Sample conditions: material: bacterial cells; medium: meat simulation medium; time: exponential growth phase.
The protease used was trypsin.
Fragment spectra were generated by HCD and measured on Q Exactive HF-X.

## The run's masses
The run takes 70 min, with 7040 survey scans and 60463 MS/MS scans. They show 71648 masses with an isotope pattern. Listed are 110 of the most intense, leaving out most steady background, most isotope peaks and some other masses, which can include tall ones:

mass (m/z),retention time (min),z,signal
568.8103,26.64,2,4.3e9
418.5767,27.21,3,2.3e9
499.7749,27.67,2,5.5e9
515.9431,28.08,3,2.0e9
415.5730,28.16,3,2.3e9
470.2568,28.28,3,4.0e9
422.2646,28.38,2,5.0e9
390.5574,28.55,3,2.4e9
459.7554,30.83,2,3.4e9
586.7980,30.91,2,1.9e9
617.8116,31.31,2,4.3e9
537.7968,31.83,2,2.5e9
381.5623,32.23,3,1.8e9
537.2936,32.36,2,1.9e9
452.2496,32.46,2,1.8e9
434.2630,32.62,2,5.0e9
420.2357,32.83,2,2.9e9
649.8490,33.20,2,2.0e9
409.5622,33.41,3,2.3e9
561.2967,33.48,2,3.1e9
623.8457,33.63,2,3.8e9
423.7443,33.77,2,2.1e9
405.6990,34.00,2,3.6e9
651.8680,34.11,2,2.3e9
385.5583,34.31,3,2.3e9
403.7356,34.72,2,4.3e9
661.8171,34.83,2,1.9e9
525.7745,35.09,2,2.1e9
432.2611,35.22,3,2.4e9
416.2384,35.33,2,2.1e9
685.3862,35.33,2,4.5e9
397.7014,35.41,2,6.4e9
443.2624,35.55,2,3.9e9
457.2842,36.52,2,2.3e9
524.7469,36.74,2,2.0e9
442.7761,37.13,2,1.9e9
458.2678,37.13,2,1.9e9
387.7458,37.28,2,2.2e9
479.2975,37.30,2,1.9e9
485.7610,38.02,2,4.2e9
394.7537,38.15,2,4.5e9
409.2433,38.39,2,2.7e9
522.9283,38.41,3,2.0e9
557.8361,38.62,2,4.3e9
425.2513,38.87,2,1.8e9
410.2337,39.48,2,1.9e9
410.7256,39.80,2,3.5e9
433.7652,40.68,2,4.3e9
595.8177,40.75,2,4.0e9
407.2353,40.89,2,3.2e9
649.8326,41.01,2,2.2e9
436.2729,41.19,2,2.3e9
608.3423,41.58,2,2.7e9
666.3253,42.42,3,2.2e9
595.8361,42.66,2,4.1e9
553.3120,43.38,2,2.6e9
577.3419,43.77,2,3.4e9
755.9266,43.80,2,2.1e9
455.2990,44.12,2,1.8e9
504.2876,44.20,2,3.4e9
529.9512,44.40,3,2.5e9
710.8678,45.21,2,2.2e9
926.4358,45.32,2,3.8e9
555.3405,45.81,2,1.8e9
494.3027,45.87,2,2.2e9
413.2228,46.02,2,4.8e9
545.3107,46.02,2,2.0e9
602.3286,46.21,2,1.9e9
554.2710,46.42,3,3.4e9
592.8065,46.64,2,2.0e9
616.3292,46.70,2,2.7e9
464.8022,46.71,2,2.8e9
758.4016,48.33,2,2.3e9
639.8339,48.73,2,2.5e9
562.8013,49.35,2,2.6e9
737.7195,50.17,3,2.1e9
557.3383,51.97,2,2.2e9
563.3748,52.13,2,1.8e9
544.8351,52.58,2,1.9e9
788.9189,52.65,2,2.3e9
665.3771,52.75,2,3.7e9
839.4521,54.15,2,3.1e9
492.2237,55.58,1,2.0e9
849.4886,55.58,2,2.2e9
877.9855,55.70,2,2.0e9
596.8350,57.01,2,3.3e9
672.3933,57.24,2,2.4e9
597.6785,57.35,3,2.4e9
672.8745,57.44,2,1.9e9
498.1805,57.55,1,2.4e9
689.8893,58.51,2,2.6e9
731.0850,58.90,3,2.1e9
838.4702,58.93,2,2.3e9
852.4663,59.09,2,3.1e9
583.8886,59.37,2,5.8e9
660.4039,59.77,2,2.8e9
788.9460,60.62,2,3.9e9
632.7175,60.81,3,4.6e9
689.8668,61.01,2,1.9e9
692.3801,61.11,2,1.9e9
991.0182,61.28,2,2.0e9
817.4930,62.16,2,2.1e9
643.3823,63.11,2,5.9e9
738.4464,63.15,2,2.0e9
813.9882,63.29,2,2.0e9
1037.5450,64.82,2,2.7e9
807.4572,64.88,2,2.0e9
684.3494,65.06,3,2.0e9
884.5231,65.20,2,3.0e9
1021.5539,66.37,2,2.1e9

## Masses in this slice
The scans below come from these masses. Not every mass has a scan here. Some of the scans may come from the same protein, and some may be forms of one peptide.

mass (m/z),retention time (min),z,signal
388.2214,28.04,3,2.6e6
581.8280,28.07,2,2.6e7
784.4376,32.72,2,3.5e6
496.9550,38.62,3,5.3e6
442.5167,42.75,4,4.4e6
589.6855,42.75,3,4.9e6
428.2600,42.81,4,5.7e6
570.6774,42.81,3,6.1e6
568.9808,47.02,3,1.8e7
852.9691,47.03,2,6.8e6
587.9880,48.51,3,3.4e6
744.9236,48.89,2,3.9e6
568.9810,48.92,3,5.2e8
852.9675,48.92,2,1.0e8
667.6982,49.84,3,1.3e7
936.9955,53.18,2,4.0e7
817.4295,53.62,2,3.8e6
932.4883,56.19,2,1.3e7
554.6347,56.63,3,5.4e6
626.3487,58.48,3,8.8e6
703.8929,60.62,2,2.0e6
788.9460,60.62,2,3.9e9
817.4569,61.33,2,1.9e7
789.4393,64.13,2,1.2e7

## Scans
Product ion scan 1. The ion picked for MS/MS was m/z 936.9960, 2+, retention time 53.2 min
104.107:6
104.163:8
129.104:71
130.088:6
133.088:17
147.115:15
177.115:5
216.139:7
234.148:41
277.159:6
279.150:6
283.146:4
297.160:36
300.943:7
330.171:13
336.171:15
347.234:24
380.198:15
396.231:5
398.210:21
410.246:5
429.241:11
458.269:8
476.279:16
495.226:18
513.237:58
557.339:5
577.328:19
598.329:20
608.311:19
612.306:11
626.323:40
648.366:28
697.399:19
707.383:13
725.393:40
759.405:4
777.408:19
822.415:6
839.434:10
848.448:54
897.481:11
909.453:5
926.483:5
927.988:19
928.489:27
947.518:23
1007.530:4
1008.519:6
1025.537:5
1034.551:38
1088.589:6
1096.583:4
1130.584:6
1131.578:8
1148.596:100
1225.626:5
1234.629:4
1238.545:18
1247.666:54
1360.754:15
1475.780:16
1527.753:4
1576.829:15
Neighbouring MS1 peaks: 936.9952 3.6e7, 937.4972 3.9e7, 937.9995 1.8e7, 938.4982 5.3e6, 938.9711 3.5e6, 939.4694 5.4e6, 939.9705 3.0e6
Identified fragments: 1148.60 [y11] | 129.10 [y1-18] | 513.24 [b5] | 1247.67 [y12] | 848.45 [y8] | 234.15 [y2] | 626.32 [b6] | 725.39 [b7] | 1034.55 [y10] | 297.16 [b3] | 648.37 [y6] | 928.49 [precursor-17^2] | 347.23 [y3] | 947.52 [y9] | 398.21 [b4] | 598.33 [a6] | 777.41 [y7] | 697.40 [a7] | 608.31 [b6-18] | 927.99 [precursor-18^2] | 577.33 [y5] | 495.23 [b5-18] | 476.28 [y4] | 1475.78 [y14] | 147.12 [y1] | 380.20 [b4-18] | 1360.75 [y13] | 1576.83 [y15] | 707.38 [b7-18] | 330.17 [TDL internal] | 429.24 [TDLV internal] | 839.43 [b8] | 1131.58 [y11-17] | 458.27 [y4-18] | 216.14 [y2-18] | 130.09 [y1-17] | 1008.52 [b10-17] | 1130.58 [y11-18] | 822.42 [b8-17] | 279.15 [b3-18] | 1025.54 [b10] | 909.45 [b9-17] | 1225.63 [b12] | 1096.58 [b11] | 759.41 [y7-18] | 1007.53 [b10-18]
Assignment: AN(-nh3)KTDLVNSVAEATELSK (0.70)
From: HU family DNA-binding protein (hbs, A0A1D2JWY2), if the peptide is right

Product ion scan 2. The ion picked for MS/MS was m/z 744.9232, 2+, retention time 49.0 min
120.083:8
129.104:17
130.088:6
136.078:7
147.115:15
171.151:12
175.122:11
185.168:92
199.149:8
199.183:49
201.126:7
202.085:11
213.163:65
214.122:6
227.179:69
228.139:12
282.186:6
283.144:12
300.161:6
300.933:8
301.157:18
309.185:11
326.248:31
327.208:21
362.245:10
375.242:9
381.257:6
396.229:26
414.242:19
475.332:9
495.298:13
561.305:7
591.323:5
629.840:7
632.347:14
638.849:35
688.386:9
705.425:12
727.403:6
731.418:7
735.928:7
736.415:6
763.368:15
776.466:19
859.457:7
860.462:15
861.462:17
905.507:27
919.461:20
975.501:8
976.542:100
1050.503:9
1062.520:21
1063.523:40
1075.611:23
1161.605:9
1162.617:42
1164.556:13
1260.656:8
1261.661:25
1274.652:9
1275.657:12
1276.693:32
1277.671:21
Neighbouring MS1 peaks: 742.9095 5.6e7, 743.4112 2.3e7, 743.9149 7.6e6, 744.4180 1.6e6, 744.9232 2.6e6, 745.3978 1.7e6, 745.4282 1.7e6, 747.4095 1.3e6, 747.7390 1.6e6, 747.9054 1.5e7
Identified fragments: 976.54 [y9] | 185.17 [a2] | 213.16 [b2] | 638.85 [y12^2] | 1276.69 [y12] | 905.51 [y8] | 396.23 [b4-18] | 1075.61 [y10] | 327.21 [b3] | 414.24 [b4] | 776.47 [y7] | 301.16 [VNS internal] | 129.10 [y1-18] | 147.12 [y1] | 495.30 [b5-18] | 705.43 [y6] | 283.14 [VNS-18 internal] | 202.09 [NS internal] | 362.25 [y3] | 688.39 [y13^2] | 475.33 [y4] | 201.13 [LS internal] | 735.93 [precursor-18^2] | 629.84 [y12-18^2] | 736.42 [precursor-17^2] | 130.09 [y1-17] | 214.12 [VN internal] | 300.16 [VAE internal]
Assignment: LVNSVAEATELSKK (0.99)
From: HU family DNA-binding protein (hbs, A0A1D2JWY2)

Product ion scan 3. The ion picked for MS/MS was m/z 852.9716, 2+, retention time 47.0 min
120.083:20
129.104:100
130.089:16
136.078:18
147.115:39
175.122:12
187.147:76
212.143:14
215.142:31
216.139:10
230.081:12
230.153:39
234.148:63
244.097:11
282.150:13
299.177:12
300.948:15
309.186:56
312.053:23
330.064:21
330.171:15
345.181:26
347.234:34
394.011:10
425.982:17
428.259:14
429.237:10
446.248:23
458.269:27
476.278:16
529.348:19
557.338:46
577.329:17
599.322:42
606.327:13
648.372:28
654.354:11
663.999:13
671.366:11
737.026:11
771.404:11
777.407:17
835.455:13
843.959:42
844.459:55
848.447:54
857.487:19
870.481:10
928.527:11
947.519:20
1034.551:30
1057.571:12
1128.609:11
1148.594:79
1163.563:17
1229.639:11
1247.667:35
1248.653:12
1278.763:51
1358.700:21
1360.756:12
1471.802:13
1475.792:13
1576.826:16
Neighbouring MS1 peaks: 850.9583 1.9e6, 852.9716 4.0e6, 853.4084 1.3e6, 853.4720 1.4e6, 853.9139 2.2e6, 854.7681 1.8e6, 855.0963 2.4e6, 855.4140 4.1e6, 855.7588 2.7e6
Identified fragments: 129.10 [y1-18] | 1148.59 [y11] | 234.15 [y2] | 844.46 [precursor-17^2] | 848.45 [y8] | 557.34 [b5] | 843.96 [precursor-18^2] | 147.12 [y1] | 230.15 [b2] | 1247.67 [y12] | 347.23 [y3] | 1034.55 [y10] | 648.37 [y6] | 458.27 [b4] | 345.18 [b3] | 1358.70 [b13] | 947.52 [y9] | 857.49 [b8] | 777.41 [y7] | 577.33 [y5] | 130.09 [y1-17] | 476.28 [y4] | 1576.83 [y15] | 330.17 [TDL internal] | 212.14 [b2-18] | 1471.80 [b14] | 606.33 [b12-18^2] | 1475.79 [y14] | 1360.76 [y13] | 1057.57 [b10] | 928.53 [b9] | 654.35 [b6-17] | 771.40 [b15-17^2] | 1128.61 [b11] | 429.24 [TDLV internal] | 216.14 [y2-18]
Assignment: KTDLVNSVAEATELSK (0.99)
From: HU family DNA-binding protein (hbs, A0A1D2JWY2)

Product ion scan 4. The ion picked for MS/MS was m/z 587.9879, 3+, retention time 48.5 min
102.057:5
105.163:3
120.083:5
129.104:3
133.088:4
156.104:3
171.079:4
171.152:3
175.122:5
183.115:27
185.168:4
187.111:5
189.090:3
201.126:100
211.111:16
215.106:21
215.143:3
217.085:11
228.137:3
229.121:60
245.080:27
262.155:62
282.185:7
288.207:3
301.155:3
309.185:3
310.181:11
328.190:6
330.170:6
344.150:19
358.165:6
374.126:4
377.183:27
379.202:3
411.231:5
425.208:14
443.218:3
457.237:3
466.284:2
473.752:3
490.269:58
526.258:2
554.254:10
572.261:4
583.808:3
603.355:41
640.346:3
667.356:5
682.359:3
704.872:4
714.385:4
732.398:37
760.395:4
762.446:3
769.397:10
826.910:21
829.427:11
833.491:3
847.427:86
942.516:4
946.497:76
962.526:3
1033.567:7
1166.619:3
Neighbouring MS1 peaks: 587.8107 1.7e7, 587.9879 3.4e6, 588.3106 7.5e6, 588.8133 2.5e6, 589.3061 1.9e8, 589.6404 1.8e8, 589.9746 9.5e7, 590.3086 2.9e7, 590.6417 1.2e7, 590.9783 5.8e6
Identified fragments: 217.09 [b2] | 1033.57 [y9] | 330.17 [b3] | 411.23 [b4-18] | 102.06 [imm E] | 667.36 [y12^2] | 189.09 [a2] | 833.49 [y7] | 762.45 [y6] | 129.10 [y1-18] | 962.53 [y8] | 526.26 [b5-17]
Assignment: TDLVNSVAEATELSK(cam)K (0.25) or TDLVNSVAEATELSKK(cam) (0.05) or TDLVNSVAEATE(cam)LSKK (0.05)
Same sequence; the site is what is uncertain.
From: HU family DNA-binding protein (hbs, A0A1D2JWY2), if the peptide is right

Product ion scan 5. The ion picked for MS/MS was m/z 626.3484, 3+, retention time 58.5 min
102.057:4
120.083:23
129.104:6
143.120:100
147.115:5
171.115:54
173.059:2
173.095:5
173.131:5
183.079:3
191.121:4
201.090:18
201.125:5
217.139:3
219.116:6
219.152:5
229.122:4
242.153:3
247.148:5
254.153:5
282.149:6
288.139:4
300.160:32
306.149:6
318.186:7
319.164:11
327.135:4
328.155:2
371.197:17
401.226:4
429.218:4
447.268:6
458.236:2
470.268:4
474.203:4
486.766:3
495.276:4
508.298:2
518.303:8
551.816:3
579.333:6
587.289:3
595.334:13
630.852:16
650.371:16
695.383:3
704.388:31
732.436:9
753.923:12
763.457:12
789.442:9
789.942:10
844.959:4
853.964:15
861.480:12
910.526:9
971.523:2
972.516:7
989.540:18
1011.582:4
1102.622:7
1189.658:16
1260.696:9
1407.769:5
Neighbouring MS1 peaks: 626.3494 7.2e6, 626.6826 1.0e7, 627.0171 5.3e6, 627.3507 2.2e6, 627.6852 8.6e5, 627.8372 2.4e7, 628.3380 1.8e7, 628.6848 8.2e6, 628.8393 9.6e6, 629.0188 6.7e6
Identified fragments: 143.12 [a2] | 171.12 [b2] | 300.16 [b3] | 704.39 [y13^2] | 120.08 [imm F] | 989.54 [y9] | 201.09 [EA internal] | 371.20 [b4] | 630.85 [y12^2] | 1189.66 [y11] | 853.96 [y16^2] | 595.33 [y11^2] | 753.92 [y14^2] | 861.48 [y8] | 319.16 [y3] | 789.94 [y15^2 M+1] | 789.44 [y15^2] | 1260.70 [y12] | 732.44 [y7] | 518.30 [y5] | 1102.62 [y10] | 972.52 [y9-17] | 318.19 [AVF internal] | 447.27 [y4] | 282.15 [b3-18] | 306.15 [FAS internal] | 129.10 [y1-18] | 219.12 [FA internal] | 247.15 [VF internal] | 201.13 [SI internal] | 147.12 [y1] | 219.15 [VF-28 internal] | 173.10 [EA-28 internal] | 173.13 [SI-28 internal] | 1407.77 [y13] | 191.12 [FA-28 internal] | 102.06 [imm E] | 844.96 [y16-18^2] | 495.28 [y9^2] | 229.12 [VE internal] | 470.27 [b5] | 288.14 [FAS-18 internal] | 551.82 [y10^2] | 183.08 [EA-18 internal] | 695.38 [y13-18^2] | 242.15 [IQ internal] | 486.77 [y9-17^2] | 971.52 [y9-18] | 173.06 [GD internal]
Assignment: AVEAVFASIQETLAKGDK (0.99)
From: HU family DNA-binding protein (hbs, A0A1D2JWY2)

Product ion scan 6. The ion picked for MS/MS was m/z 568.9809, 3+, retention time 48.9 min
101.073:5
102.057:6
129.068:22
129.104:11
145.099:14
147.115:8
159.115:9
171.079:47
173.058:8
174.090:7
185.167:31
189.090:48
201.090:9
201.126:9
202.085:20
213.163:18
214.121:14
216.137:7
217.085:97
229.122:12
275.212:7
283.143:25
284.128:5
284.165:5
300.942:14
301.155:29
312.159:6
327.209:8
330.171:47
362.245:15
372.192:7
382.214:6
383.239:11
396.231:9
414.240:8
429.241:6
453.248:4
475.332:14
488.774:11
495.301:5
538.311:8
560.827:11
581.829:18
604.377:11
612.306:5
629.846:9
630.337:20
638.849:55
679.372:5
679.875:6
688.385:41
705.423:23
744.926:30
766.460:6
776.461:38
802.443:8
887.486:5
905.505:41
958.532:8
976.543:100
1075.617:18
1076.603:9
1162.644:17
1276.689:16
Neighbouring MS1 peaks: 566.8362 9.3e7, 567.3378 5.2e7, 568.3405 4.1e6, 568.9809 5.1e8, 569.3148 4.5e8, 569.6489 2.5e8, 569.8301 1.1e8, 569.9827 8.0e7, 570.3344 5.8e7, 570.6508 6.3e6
Relative to scan 2, this peptide measures about 216.09 Da heavier. The two peak together, so the shorter may have broken off the longer in the ion source. Recurring here: that scan's y6, y7, y8, y9, y10, y12, y12^2 and y13^2. Shifted by that mass: scan 2's b2 to 429.24 (b4 here).
Identified fragments: 976.54 [y9] | 217.09 [b2] | 638.85 [y12^2] | 189.09 [a2] | 330.17 [b3] | 688.39 [y13^2] | 905.51 [y8] | 776.46 [y7] | 185.17 [LV-28 internal] | 744.93 [y14^2] | 301.16 [VNS internal] | 283.14 [VNS-18 internal] | 705.42 [y6] | 630.34 [y12-17^2] | 202.09 [NS internal] | 1075.62 [y10] | 213.16 [LV internal] | 581.83 [y11^2] | 1162.64 [y11] | 1276.69 [y12] | 362.25 [y3] | 475.33 [y4] | 214.12 [VN internal] | 229.12 [DL internal] | 604.38 [y5] | 129.10 [y1-18] | 488.77 [y9^2] | 201.13 [LS internal] | 629.85 [y12-18^2] | 201.09 [AE internal] | 802.44 [y15^2] | 538.31 [y10^2] | 414.24 [LVNS internal] | 958.53 [y9-18] | 147.12 [y1] | 327.21 [LVN internal] | 275.21 [y2] | 216.14 [SK internal] | 174.09 [NS-28 internal] | 372.19 [NSVA internal] | 102.06 [imm E] | 679.88 [y13-17^2] | 312.16 [b3-18] | 429.24 [b4] | 612.31 [b6-18] | 679.37 [y13-18^2]
Assignment: TDLVNSVAEATELSKK (0.99)
From: HU family DNA-binding protein (hbs, A0A1D2JWY2)

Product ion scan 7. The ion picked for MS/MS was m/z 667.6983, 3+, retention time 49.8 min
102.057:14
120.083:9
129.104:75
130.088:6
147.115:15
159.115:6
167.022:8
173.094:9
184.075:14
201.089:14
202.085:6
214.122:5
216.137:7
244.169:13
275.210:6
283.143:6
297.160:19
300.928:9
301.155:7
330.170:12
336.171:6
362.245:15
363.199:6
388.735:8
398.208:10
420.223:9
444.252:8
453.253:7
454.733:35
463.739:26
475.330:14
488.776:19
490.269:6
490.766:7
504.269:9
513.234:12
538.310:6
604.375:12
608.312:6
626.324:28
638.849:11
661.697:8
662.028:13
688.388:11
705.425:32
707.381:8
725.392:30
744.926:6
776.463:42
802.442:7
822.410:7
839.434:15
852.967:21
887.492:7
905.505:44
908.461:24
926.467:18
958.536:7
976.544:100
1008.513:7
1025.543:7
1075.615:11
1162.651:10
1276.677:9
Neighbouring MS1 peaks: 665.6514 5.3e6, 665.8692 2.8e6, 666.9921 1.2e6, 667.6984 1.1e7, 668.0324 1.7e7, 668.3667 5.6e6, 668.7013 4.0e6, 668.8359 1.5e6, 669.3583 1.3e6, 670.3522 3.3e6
Against scan 6, this peptide measures about 296.15 Da heavier. Recurring here: scan 6's y9^2, y10, y10^2, y11, y12^2, y13^2, y14^2 and y15^2. Shifted by that mass: that scan's b2 to 513.23 (b5 here), b3 to 626.32 (b6 here), b4 to 725.39 (b7 here).
Identified fragments: 976.54 [y9] | 129.10 [y1-18] | 905.51 [y8] | 776.46 [y7] | 454.73 [b9-18^2] | 705.43 [y6] | 725.39 [b7] | 626.32 [b6] | 463.74 [b9^2] | 908.46 [b9-18] | 852.97 [y16^2] | 488.78 [y9^2] | 297.16 [b3] | 926.47 [b9] | 839.43 [b8] | 362.25 [y3] | 147.12 [y1] | 201.09 [AE internal] | 184.08 [NS-18 internal] | 475.33 [y4] | 102.06 [imm E] | 662.03 [precursor-17^3] | 513.23 [b5] | 330.17 [TDL internal] | 604.38 [y5] | 1075.62 [y10] | 688.39 [y13^2] | 638.85 [y12^2] | 398.21 [b4] | 1162.65 [y11] | 504.27 [b10-18^2] | 420.22 [b8^2] | 173.09 [AT internal] | 388.74 [y7^2] | 707.38 [b7-18] | 444.25 [y8-18^2] | 661.70 [precursor-18^3] | 216.14 [SK internal] | 301.16 [VNS internal] | 822.41 [b8-17] | 887.49 [y8-18] | 802.44 [y15^2] | 453.25 [y8^2] | 958.54 [y9-18] | 1008.51 [b10-17] | 1025.54 [b10] | 608.31 [b6-18] | 744.93 [y14^2] | 363.20 [b7^2] | 202.09 [NS internal] | 275.21 [y2] | 283.14 [VNS-18 internal] | 538.31 [y10^2] | 130.09 [y1-17] | 214.12 [VN internal]
Assignment: AN(-nh3)KTDLVNSVAEATELSKK (0.75)
From: HU family DNA-binding protein (hbs, A0A1D2JWY2), if the peptide is right

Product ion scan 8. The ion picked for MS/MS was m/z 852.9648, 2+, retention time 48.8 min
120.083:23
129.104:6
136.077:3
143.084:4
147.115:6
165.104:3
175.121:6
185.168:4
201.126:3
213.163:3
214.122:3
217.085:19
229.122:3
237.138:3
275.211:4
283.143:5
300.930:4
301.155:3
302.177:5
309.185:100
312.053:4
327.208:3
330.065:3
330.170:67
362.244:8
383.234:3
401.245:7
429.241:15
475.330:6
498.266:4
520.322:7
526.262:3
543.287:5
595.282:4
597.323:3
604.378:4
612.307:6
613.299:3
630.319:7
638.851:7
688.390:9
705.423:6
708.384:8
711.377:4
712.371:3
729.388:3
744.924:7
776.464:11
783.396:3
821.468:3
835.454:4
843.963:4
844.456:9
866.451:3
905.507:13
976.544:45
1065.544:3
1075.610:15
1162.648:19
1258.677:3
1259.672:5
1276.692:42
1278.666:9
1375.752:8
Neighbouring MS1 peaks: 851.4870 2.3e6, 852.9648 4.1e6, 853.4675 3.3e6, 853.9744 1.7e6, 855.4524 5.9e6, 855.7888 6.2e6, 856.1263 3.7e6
The same neutral mass as scan 6, in a different charge state and at about the same time. Shared peaks include that scan's y7, y8, y9, y10, y11, y12, y12^2 and y14^2.
Identified fragments: 330.17 [b3] | 976.54 [y9] | 1276.69 [y12] | 217.09 [b2] | 1162.65 [y11] | 1075.61 [y10] | 429.24 [b4] | 905.51 [y8] | 776.46 [y7] | 688.39 [y6-17] | 844.46 [precursor-17^2] | 362.24 [y3] | 1375.75 [y13] | 638.85 [y12^2] | 401.25 [a4] | 744.92 [y14^2] | 630.32 [b6] | 705.42 [y6] | 147.12 [y1] | 475.33 [y4] | 129.10 [y1-18] | 612.31 [b6-18] | 1259.67 [y12-17] | 302.18 [a3] | 283.14 [VNS-18 internal] | 543.29 [b5] | 185.17 [LV-28 internal] | 711.38 [b7-18] | 843.96 [precursor-18^2] | 604.38 [y5] | 275.21 [y2] | 1258.68 [y12-18] | 783.40 [b8-17] | 301.16 [VNS internal] | 229.12 [DL internal] | 214.12 [VN internal] | 213.16 [LV internal] | 712.37 [b7-17] | 729.39 [b7] | 201.13 [LS internal] | 613.30 [b6-17] | 327.21 [LVN internal] | 526.26 [b5-17]
Assignment: TDLVNSVAEATELSKK (0.99)
From: HU family DNA-binding protein (hbs, A0A1D2JWY2)

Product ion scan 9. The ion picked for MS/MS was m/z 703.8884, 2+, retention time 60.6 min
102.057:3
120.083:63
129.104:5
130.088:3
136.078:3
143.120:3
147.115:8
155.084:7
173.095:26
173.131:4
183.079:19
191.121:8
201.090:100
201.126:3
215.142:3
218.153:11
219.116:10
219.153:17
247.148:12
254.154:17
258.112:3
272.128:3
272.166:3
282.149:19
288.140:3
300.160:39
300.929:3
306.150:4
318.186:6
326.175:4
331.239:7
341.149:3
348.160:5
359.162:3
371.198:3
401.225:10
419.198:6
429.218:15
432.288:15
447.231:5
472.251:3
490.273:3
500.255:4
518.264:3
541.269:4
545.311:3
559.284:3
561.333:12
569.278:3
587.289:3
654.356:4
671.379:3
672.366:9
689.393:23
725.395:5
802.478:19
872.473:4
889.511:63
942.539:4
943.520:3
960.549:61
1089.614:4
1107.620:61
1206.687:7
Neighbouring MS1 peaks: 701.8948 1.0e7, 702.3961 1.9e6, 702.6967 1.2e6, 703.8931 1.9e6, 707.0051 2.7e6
Identified fragments: 201.09 [b2] | 889.51 [y8] | 120.08 [imm F] | 960.55 [y9] | 1107.62 [y10] | 300.16 [b3] | 173.10 [a2] | 689.39 [y6] | 282.15 [b3-18] | 183.08 [b2-18] | 802.48 [y7] | 219.15 [VF-28 internal] | 429.22 [b4-18] | 432.29 [y4] | 561.33 [y5] | 247.15 [VF internal] | 218.15 [y2] | 219.12 [FA internal] | 672.37 [y6-17] | 147.12 [y1] | 191.12 [FA-28 internal] | 331.24 [y3] | 1206.69 [y11] | 318.19 [AVF internal] | 129.10 [y1-18] | 447.23 [b4] | 500.26 [b5-18] | 306.15 [FAS internal] | 1089.61 [y10-18] | 942.54 [y9-18] | 371.20 [IQE internal] | 545.31 [y10-18^2] | 272.17 [a3] | 102.06 [a1] | 359.16 [QET internal] | 671.38 [y6-18] | 490.27 [a5] | 258.11 [QE internal] | 943.52 [y9-17] | 130.09 [y1-17] | 201.13 [y2-17] | 215.14 [TL internal] | 341.15 [QET-18 internal] | 587.29 [b6-18] | 518.26 [b5] | 288.14 [FAS-18 internal]
Assignment: EAVFASIQETLAK (0.99)
From: HU family DNA-binding protein (hbs, A0A1D2JWY2)

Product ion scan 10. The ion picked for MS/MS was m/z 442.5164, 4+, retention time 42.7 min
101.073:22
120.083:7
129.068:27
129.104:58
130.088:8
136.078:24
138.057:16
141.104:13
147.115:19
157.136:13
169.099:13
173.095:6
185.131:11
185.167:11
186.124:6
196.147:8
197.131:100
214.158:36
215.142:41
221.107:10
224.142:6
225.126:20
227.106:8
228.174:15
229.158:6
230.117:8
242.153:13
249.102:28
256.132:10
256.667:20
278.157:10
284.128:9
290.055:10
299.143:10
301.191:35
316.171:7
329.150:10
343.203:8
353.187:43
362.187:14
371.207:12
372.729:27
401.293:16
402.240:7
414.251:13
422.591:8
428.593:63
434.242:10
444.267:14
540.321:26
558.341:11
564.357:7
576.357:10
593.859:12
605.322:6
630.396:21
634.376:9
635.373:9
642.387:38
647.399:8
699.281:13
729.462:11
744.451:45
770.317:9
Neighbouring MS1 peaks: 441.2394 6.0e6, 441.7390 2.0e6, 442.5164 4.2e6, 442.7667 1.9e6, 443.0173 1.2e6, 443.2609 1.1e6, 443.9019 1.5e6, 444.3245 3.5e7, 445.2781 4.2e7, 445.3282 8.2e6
Identified fragments: 428.59 [y12^3] | 129.10 [y1-18] | 744.45 [y7] | 353.19 [b3-18] | 215.14 [a2] | 642.39 [y12^2] | 301.19 [y3] | 372.73 [y7^2] | 540.32 [PASK(cam)V internal] | 101.07 [imm Q] | 225.13 [b2-18] | 147.12 [y1] | 444.27 [PAFK internal] | 593.86 [y11^2] | 558.34 [y10^2] | 256.13 [PAS internal] | 576.36 [y5] | 647.40 [y6] | 130.09 [y1-17] | 343.20 [a3] | 120.08 [imm F] | 316.17 [PAF internal] | 186.12 [y2-18]
Assignment: EIQIPASK(cam)VPAFKPGK (0.70)
From: HU family DNA-binding protein (hbs, A0A1D2JWY2), if the peptide is right

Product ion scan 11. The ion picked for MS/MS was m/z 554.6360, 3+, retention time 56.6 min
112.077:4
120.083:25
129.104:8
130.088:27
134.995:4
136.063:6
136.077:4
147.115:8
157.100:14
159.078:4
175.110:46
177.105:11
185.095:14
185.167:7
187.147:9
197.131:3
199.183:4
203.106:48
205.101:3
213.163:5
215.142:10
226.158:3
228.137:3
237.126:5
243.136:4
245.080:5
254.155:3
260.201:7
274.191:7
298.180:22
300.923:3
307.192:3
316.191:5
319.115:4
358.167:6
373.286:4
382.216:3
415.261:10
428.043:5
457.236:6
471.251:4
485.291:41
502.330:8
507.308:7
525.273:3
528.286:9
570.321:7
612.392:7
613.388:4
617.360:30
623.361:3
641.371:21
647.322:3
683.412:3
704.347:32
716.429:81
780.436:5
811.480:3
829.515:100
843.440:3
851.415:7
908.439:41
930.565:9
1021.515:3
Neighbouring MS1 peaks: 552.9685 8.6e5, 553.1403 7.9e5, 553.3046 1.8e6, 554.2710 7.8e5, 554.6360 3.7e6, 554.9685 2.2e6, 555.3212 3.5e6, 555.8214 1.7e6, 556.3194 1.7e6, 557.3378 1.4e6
Identified fragments: 908.44 [y8] | 704.35 [y6] | 120.08 [imm F] | 641.37 [b6] | 528.29 [b5] | 851.42 [y7] | 274.19 [y2] | 647.32 [y5] | 382.22 [b4-18] | 1021.52 [y9] | 623.36 [b6-18] | 811.48 [b8]
Assignment: GDKVQLIGFGN(-nh3)FEVR (0.70)
From: HU family DNA-binding protein (hbs, A0A1D2JWY2), if the peptide is right

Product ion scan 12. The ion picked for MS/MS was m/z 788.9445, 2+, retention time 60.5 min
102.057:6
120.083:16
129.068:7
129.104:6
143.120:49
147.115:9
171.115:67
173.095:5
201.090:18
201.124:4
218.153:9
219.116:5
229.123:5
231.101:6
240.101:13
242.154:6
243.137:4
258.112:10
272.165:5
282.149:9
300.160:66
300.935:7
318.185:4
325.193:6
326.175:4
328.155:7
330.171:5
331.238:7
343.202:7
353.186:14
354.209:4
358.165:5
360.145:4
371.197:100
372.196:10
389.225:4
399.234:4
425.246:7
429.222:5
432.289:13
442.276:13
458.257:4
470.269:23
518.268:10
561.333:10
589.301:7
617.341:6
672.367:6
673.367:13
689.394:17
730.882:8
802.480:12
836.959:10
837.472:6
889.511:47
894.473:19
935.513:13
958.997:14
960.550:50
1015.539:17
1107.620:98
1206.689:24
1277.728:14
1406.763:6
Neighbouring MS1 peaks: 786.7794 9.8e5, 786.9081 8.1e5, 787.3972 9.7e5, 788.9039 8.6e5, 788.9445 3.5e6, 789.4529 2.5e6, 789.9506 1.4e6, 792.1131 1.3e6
Relative to scan 9, this peptide measures about 170.11 Da heavier. The two peak together, so the shorter may have broken off the longer in the ion source. The peaks in common include that scan's y4, y5, y6, y7, y8, y9, y10 and y11. Moved by the same mass: scan 9's b2 to 371.20 (b4 here), b3 to 470.27 (b5 here), b4 to 617.34 (b6 here).
Identified fragments: 371.20 [b4] | 1107.62 [y10] | 171.12 [b2] | 300.16 [b3] | 960.55 [y9] | 143.12 [a2] | 889.51 [y8] | 1206.69 [y11] | 470.27 [b5] | 201.09 [EA internal] | 689.39 [y6] | 120.08 [imm F] | 353.19 [b4-18] | 1277.73 [y12] | 442.28 [a5] | 432.29 [y4] | 240.10 [QE-18 internal] | 802.48 [y7] | 258.11 [QE internal] | 561.33 [y5] | 218.15 [y2] | 282.15 [b3-18] | 147.12 [y1] | 331.24 [y3] | 343.20 [a4] | 617.34 [b6] | 102.06 [imm E] | 129.10 [y1-18] | 231.10 [ET internal] | 1406.76 [y13] | 672.37 [y6-17] | 242.15 [IQ internal] | 229.12 [VE internal] | 173.10 [EA-28 internal] | 219.12 [FA internal] | 272.17 [a3] | 318.19 [AVF internal] | 201.12 [y2-17] | 389.23 [AVFA internal]
Assignment: AVEAVFASIQETLAK (0.99)
From: HU family DNA-binding protein (hbs, A0A1D2JWY2)

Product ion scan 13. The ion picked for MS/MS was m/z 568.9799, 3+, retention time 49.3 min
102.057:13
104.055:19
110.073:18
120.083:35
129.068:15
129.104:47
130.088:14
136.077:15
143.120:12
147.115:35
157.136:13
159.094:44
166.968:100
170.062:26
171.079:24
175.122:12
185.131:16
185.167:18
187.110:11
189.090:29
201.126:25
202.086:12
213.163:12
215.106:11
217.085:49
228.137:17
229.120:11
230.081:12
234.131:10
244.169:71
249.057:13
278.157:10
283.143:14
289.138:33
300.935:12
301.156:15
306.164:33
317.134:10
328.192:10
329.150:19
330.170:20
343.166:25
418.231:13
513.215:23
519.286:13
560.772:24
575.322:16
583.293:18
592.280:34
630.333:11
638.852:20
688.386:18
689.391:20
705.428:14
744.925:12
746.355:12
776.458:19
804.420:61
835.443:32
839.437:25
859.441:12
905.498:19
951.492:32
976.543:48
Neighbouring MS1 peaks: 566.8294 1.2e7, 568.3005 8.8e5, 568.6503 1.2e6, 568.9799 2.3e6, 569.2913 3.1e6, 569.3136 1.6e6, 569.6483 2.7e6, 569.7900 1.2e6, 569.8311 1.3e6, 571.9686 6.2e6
The same neutral mass as scan 8, in a different charge state. The peaks in common include scan 8's b3, y1, y6, y7, y8, y9, y12^2 and y14^2.
Identified fragments: 217.09 [b2] | 976.54 [y9] | 129.10 [y1-18] | 147.12 [y1] | 189.09 [a2] | 330.17 [b3] | 638.85 [y12^2] | 776.46 [y7] | 905.50 [y8] | 688.39 [y13^2] | 301.16 [VNS internal] | 130.09 [y1-17] | 705.43 [y6] | 283.14 [VNS-18 internal] | 102.06 [imm E] | 744.93 [y14^2] | 630.33 [y12-17^2] | 328.19 [DLV internal]
Assignment: TDLVNSVAEATELSKK (0.99)
From: HU family DNA-binding protein (hbs, A0A1D2JWY2)

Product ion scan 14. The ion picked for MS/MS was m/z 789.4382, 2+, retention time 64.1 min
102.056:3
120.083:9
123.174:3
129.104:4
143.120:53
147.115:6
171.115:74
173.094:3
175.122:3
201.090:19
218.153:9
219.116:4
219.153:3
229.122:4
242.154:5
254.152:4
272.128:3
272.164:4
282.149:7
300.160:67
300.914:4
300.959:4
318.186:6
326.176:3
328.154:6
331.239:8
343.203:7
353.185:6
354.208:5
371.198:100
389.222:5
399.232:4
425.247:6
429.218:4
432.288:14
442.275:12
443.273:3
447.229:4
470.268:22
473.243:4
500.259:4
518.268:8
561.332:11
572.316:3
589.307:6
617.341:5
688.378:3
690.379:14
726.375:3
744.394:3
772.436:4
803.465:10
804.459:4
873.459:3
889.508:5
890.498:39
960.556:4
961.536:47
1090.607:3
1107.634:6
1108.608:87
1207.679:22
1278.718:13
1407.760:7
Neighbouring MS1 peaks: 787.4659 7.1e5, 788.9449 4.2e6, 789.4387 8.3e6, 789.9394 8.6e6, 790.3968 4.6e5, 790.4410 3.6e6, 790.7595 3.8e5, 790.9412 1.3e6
Relative to scan 12, this peptide measures about 0.99 Da heavier. Shared peaks include that scan's b4, b5, b6, y1, y2, y3, y4 and y5. Moved by the same mass: scan 12's y6 to 690.38, y7 to 803.47, y8 to 890.50, y9 to 961.54, y10 to 1108.61.
Identified fragments: 371.20 [b4] | 1108.61 [y10] | 171.12 [b2] | 300.16 [b3] | 143.12 [a2] | 961.54 [y9] | 890.50 [y8] | 1207.68 [y11] | 470.27 [b5] | 201.09 [EA internal] | 432.29 [y4] | 690.38 [y6] | 1278.72 [y12] | 442.28 [a5] | 561.33 [y5] | 803.47 [y7] | 218.15 [y2] | 120.08 [imm F] | 331.24 [y3] | 282.15 [b3-18] | 1407.76 [y13] | 343.20 [a4] | 147.12 [y1] | 353.19 [b4-18] | 318.19 [AVF internal] | 617.34 [b6] | 389.22 [AVFA internal] | 229.12 [VE internal] | 399.23 [VEAV internal] | 272.16 [a3] | 129.10 [y1-18] | 447.23 [EAVF internal] | 219.12 [FA internal] | 102.06 [imm E] | 688.38 [b7] | 173.09 [EA-28 internal]
Assignment: AVEAVFASIQ(deam)ETLAK (0.99)
From: HU family DNA-binding protein (hbs, A0A1D2JWY2)

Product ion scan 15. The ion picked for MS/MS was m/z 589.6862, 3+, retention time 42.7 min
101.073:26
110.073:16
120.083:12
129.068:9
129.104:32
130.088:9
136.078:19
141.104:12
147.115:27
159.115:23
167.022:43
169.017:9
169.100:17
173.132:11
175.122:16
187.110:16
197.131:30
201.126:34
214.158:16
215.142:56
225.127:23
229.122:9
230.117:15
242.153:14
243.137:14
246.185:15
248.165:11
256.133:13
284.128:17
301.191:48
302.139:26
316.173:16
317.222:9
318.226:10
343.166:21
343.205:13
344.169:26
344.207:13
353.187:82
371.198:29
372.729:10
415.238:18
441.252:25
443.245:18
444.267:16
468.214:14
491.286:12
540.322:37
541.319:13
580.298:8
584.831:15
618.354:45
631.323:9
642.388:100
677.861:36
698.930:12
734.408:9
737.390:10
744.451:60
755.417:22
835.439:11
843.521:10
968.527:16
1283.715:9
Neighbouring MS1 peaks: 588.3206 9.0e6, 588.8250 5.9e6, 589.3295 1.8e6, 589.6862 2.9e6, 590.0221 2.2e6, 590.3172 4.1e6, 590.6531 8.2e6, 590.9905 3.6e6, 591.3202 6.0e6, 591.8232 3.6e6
Identified fragments: 642.39 [y12^2] | 353.19 [b3-18] | 744.45 [y7] | 215.14 [a2] | 301.19 [y3] | 540.32 [PASK(cam)V internal] | 129.10 [y1-18] | 371.20 [b3] | 147.12 [y1] | 101.07 [imm Q] | 441.25 [PASK(cam) internal] | 225.13 [b2-18] | 415.24 [VPAF internal] | 187.11 [y2-17] | 444.27 [PAFK internal] | 316.17 [PAF internal] | 243.14 [b2] | 541.32 [PAFKP internal] | 256.13 [PAS internal] | 343.21 [a3] | 698.93 [y13^2] | 120.08 [imm F] | 843.52 [y8] | 372.73 [y7^2] | 130.09 [y1-17]
Assignment: EIQIPASK(cam)VPAFKPGK (0.70)
From: HU family DNA-binding protein (hbs, A0A1D2JWY2), if the peptide is right

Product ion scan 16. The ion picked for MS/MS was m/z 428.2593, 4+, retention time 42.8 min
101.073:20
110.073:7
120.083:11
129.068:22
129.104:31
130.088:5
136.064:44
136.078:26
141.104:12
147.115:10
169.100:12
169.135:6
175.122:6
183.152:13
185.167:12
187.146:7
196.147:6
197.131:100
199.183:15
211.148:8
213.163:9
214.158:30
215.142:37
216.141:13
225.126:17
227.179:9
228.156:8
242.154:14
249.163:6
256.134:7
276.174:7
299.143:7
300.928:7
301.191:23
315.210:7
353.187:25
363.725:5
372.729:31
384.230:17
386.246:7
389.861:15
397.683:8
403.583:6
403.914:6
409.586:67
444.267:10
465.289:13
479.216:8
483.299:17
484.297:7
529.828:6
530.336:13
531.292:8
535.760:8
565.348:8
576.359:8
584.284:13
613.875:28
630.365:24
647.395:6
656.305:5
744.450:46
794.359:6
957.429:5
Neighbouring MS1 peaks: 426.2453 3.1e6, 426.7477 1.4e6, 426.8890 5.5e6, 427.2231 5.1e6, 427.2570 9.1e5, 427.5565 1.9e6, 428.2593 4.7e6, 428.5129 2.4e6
Identified fragments: 409.59 [y12^3] | 744.45 [y7] | 215.14 [a2] | 129.10 [y1-18] | 372.73 [y7^2] | 613.88 [y12^2] | 353.19 [b3-18] | 630.37 [y6-17] | 301.19 [y3] | 101.07 [imm Q] | 384.23 [PASK internal] | 483.30 [PASKV internal] | 225.13 [b2-18] | 120.08 [imm F] | 444.27 [PAFK internal] | 147.12 [y1] | 565.35 [y11^2] | 576.36 [y5] | 386.25 [ASKV internal] | 256.13 [PAS internal] | 529.83 [y10^2] | 647.40 [y6] | 130.09 [y1-17]
Assignment: EIQIPASKVPAFKPGK (0.99)
From: HU family DNA-binding protein (hbs, A0A1D2JWY2)

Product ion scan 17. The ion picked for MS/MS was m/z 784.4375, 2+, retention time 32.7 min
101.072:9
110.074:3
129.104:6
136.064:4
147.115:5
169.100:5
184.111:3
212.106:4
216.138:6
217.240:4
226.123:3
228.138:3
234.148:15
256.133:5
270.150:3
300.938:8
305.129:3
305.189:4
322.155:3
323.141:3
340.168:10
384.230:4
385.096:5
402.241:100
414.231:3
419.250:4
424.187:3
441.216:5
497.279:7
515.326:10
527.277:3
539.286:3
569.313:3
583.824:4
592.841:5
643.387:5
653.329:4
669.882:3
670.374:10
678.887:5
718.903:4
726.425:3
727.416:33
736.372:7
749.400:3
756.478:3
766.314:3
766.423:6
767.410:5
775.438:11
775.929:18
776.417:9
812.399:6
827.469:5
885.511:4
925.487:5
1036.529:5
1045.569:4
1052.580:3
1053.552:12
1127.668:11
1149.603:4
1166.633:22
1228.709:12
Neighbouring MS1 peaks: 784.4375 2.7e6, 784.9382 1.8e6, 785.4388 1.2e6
Identified fragments: 402.24 [y4] | 727.42 [y13^2] | 1166.63 [b10] | 775.93 [precursor-17^2] | 234.15 [y2] | 1053.55 [b9] | 1228.71 [y11] | 1127.67 [y10] | 775.44 [precursor-18^2] | 670.37 [y12-17^2] | 340.17 [b3] | 515.33 [y5] | 101.07 [imm Q] | 216.14 [y2-18] | 812.40 [b7] | 129.10 [y1-18] | 147.12 [y1] | 441.22 [b4] | 256.13 [PAS internal] | 643.39 [y6] | 925.49 [b8] | 169.10 [PA internal] | 1036.53 [b9-17] | 678.89 [y12^2] | 384.23 [y4-18] | 885.51 [y8] | 1149.60 [b10-17] | 718.90 [y13-17^2] | 583.82 [b10^2] | 305.19 [y3] | 212.11 [b2] | 669.88 [y12-18^2] | 226.12 [PQ internal] | 184.11 [a2] | 323.14 [b3-17] | 527.28 [b9^2] | 424.19 [b4-17] | 322.16 [b3-18] | 756.48 [y7] | 569.31 [PQTGK(cam) internal]
Assignment: NPQTGK(cam)EIQIPASK (0.70)
From: HU family DNA-binding protein (hbs, A0A1D2JWY2), if the peptide is right

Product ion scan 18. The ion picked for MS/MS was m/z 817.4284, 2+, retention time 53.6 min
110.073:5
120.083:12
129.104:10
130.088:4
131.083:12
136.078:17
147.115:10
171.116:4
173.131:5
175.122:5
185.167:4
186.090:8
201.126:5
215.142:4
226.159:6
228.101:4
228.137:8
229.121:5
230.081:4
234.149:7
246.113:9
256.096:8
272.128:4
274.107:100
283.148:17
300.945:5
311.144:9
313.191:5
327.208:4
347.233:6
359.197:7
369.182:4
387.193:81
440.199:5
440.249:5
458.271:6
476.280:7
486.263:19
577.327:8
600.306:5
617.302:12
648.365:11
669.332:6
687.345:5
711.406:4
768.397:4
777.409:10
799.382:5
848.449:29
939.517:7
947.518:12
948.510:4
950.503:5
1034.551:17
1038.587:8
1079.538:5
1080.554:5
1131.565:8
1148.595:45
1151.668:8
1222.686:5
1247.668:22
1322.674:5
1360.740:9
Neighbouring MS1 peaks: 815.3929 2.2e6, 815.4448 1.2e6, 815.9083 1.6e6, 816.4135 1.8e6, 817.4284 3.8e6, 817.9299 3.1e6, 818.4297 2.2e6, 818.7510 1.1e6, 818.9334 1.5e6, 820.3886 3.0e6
Against scan 3, the neutral mass is about 71.09 Da lighter. Shared peaks include that scan's y6, y7, y8, y9, y10, y11, y12 and y13. Moved by the same mass: scan 3's b5 to 486.26 (b4 here).
Identified fragments: 274.11 [b2] | 387.19 [b3] | 1148.60 [y11] | 848.45 [y8] | 1247.67 [y12] | 486.26 [b4] | 1034.55 [y10] | 947.52 [y9] | 131.08 [a1] | 648.37 [y6] | 777.41 [y7] | 129.10 [y1-18] | 147.12 [y1] | 1360.74 [y13] | 246.11 [a2] | 256.10 [b2-18] | 1131.57 [y11-17] | 577.33 [y5] | 476.28 [y4] | 234.15 [y2] | 359.20 [a3] | 347.23 [y3] | 669.33 [b6-18] | 458.27 [y4-18] | 687.35 [b6] | 173.13 [LS-28 internal] | 201.13 [LS internal] | 229.12 [DL internal] | 600.31 [b5] | 171.12 [VA internal] | 272.13 [AEA internal] | 369.18 [b3-18] | 327.21 [LVN internal] | 768.40 [b7-18] | 130.09 [y1-17]
Assignment: (cam)-TDLVNSVAEATELSK (0.65) or TD(cam)LVNSVAEATELSK (0.10)
Same sequence; the site is what is uncertain.
From: HU family DNA-binding protein (hbs, A0A1D2JWY2), if the peptide is right

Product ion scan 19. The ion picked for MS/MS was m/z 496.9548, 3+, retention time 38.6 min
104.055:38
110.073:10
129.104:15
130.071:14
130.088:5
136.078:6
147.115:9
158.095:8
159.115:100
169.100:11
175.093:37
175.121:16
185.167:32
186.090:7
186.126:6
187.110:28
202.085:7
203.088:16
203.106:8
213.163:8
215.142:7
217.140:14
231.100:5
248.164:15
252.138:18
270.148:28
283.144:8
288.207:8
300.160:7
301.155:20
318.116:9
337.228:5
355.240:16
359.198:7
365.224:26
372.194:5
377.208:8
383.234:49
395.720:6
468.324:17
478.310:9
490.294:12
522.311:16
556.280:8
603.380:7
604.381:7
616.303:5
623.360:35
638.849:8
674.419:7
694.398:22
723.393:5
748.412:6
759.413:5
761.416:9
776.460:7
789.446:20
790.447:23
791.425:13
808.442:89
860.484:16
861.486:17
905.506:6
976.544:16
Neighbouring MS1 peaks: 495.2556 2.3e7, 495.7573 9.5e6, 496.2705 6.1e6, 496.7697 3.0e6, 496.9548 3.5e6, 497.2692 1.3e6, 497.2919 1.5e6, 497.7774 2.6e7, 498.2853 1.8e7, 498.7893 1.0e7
The same neutral mass as scan 2, in a different charge state, but 10 min earlier. Recurring here: that scan's b2, y1, y7, y8, y9 and y12^2.
Identified fragments: 185.17 [a2] | 976.54 [y9] | 129.10 [y1-18] | 147.12 [y1] | 638.85 [y12^2] | 213.16 [b2] | 776.46 [y7] | 905.51 [y8] | 130.09 [y1-17]
Assignment: LVNSVAEATELSKK (0.90)
From: HU family DNA-binding protein (hbs, A0A1D2JWY2)

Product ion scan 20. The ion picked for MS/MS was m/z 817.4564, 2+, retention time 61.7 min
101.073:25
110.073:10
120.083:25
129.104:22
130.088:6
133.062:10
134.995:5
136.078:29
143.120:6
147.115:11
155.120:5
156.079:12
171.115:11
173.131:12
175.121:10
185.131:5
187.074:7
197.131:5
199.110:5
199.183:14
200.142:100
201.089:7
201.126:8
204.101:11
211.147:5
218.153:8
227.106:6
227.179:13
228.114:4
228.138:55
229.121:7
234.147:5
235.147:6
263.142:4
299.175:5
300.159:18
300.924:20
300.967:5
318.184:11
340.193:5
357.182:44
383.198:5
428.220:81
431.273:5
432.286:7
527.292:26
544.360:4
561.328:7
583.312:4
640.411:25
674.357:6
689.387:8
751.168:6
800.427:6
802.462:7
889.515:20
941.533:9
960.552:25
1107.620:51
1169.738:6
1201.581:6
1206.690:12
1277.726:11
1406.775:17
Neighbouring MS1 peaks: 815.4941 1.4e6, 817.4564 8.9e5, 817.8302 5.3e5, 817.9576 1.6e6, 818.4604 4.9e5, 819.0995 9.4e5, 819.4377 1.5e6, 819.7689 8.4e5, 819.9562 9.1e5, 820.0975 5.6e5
Relative to scan 12, this peptide measures about 57.02 Da heavier. Shared peaks include that scan's y5, y6, y8, y9, y10, y11, y12 and y13. Moved by the same mass: scan 12's b2 to 228.14, b3 to 357.18, b4 to 428.22, b5 to 527.29, b6 to 674.36.
Identified fragments: 200.14 [a2] | 428.22 [b4] | 228.14 [b2] | 1107.62 [y10] | 357.18 [b3] | 527.29 [b5] | 101.07 [a1] | 960.55 [y9] | 120.08 [imm F] | 129.10 [y1-18] | 889.52 [y8] | 300.16 [VEA internal] | 1406.78 [y13] | 1206.69 [y11] | 1277.73 [y12] | 318.18 [AVF internal] | 147.12 [y1] | 171.12 [AV internal] | 201.13 [y2-17] | 689.39 [y6] | 218.15 [y2] | 561.33 [y5] | 201.09 [EA internal] | 229.12 [VE internal] | 432.29 [y4] | 143.12 [AV-28 internal] | 130.09 [y1-17] | 674.36 [b6] | 185.13 [LA internal]
Assignment: (cam)-AVEAVFASIQETLAK (0.75)
From: HU family DNA-binding protein (hbs, A0A1D2JWY2), if the peptide is right

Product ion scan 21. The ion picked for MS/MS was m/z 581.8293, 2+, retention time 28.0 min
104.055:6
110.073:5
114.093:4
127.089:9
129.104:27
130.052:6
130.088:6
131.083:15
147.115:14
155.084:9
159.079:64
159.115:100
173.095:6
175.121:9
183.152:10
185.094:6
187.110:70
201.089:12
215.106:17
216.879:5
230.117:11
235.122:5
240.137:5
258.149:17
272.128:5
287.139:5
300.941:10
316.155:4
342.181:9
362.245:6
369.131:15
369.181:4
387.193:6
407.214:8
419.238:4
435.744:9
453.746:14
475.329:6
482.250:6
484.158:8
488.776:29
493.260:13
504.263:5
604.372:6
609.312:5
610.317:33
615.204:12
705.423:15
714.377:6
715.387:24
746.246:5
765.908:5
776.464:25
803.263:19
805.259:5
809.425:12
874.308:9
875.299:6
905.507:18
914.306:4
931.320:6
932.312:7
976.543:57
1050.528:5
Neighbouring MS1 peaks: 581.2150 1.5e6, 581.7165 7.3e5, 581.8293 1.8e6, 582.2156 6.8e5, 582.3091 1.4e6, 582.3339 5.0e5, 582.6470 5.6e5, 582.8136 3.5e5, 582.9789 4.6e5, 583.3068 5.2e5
Relative to scan 2, the neutral mass is about 326.19 Da lighter. Recurring here: scan 2's y1, y3, y4, y6, y7, y8 and y9.
Identified fragments: 159.12 [a2] | 187.11 [b2] | 976.54 [y9] | 488.78 [y9^2] | 129.10 [y1-18] | 776.46 [y7] | 905.51 [y8] | 258.15 [b3] | 705.42 [y6] | 147.12 [y1] | 201.09 [AE internal] | 155.08 [AT-18 internal] | 130.09 [y1-17] | 362.25 [y3] | 475.33 [y4] | 173.10 [AT internal] | 387.19 [b4] | 604.37 [y5] | 272.13 [AEA internal] | 240.14 [b3-18] | 369.18 [b4-18]
Assignment: SVAEATELSKK (0.99)
From: HU family DNA-binding protein (hbs, A0A1D2JWY2)

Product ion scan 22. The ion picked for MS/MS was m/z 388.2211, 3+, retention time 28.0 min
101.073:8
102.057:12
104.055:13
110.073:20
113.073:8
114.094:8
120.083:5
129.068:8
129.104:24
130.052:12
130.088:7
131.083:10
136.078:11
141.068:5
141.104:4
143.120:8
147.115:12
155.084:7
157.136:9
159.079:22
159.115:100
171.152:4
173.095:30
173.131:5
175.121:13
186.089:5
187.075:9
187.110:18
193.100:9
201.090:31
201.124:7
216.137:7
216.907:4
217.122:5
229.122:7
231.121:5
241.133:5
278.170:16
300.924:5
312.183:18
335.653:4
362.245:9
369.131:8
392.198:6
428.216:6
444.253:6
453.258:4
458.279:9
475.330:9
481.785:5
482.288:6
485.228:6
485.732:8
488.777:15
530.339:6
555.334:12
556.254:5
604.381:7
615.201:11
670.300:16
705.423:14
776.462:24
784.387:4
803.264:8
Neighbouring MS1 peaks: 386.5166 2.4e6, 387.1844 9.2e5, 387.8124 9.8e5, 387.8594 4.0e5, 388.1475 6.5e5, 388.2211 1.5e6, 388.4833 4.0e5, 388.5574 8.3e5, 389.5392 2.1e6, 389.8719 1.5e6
The same neutral mass as scan 21, at another charge and at about the same time. Recurring here: scan 21's b2, y1, y3, y4, y5, y6, y7 and y9^2.
Identified fragments: 159.12 [a2] | 129.10 [y1-18] | 776.46 [y7] | 187.11 [b2] | 488.78 [y9^2] | 705.42 [y6] | 147.12 [y1] | 102.06 [imm E] | 475.33 [y4] | 362.25 [y3] | 130.09 [y1-17] | 604.38 [y5] | 444.25 [y8-18^2] | 453.26 [y8^2]
Assignment: SVAEATELSKK (0.99)
From: HU family DNA-binding protein (hbs, A0A1D2JWY2)

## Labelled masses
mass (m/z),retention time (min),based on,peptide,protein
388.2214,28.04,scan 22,SVAEATELSKK,hbs
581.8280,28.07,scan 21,SVAEATELSKK,hbs
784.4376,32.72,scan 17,NPQTGK(cam)EIQIPASK (uncertain),"hbs, if the peptide is right"
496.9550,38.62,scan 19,LVNSVAEATELSKK,hbs
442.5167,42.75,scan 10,EIQIPASK(cam)VPAFKPGK (uncertain),"hbs, if the peptide is right"
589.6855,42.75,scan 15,EIQIPASK(cam)VPAFKPGK (uncertain),"hbs, if the peptide is right"
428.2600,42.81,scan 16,EIQIPASKVPAFKPGK,hbs
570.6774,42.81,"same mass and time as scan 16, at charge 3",EIQIPASKVPAFKPGK,hbs
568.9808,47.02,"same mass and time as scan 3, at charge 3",KTDLVNSVAEATELSK,hbs
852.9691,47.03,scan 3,KTDLVNSVAEATELSK,hbs
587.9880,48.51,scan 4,TDLVNSVAEATELSK(cam)K (only a guess),"hbs, if the peptide is right"
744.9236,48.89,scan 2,LVNSVAEATELSKK,hbs
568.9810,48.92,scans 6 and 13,TDLVNSVAEATELSKK,hbs
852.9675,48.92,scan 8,TDLVNSVAEATELSKK,hbs
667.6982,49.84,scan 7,AN(-nh3)KTDLVNSVAEATELSKK (uncertain),"hbs, if the peptide is right"
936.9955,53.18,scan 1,AN(-nh3)KTDLVNSVAEATELSK (uncertain),"hbs, if the peptide is right"
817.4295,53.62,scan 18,(cam)-TDLVNSVAEATELSK (uncertain),"hbs, if the peptide is right"
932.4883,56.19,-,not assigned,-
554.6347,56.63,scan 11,GDKVQLIGFGN(-nh3)FEVR (uncertain),"hbs, if the peptide is right"
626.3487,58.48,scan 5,AVEAVFASIQETLAKGDK,hbs
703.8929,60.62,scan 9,EAVFASIQETLAK,hbs
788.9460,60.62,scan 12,AVEAVFASIQETLAK,hbs
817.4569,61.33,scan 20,(cam)-AVEAVFASIQETLAK (uncertain),"hbs, if the peptide is right"
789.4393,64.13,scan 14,AVEAVFASIQ(deam)ETLAK,hbs

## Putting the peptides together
- Scans 2, 3, 5, 6, 8, 9, 12, 13, 14, 16, 19, 21 and 22: 8 peptides of HU family DNA-binding protein (hbs, A0A1D2JWY2). These scans cover residues 4-20, 25-42 and 69-84 of its 91 residues. Scans 1, 4, 7, 10, 11, 15, 17, 18 and 20 may belong here too.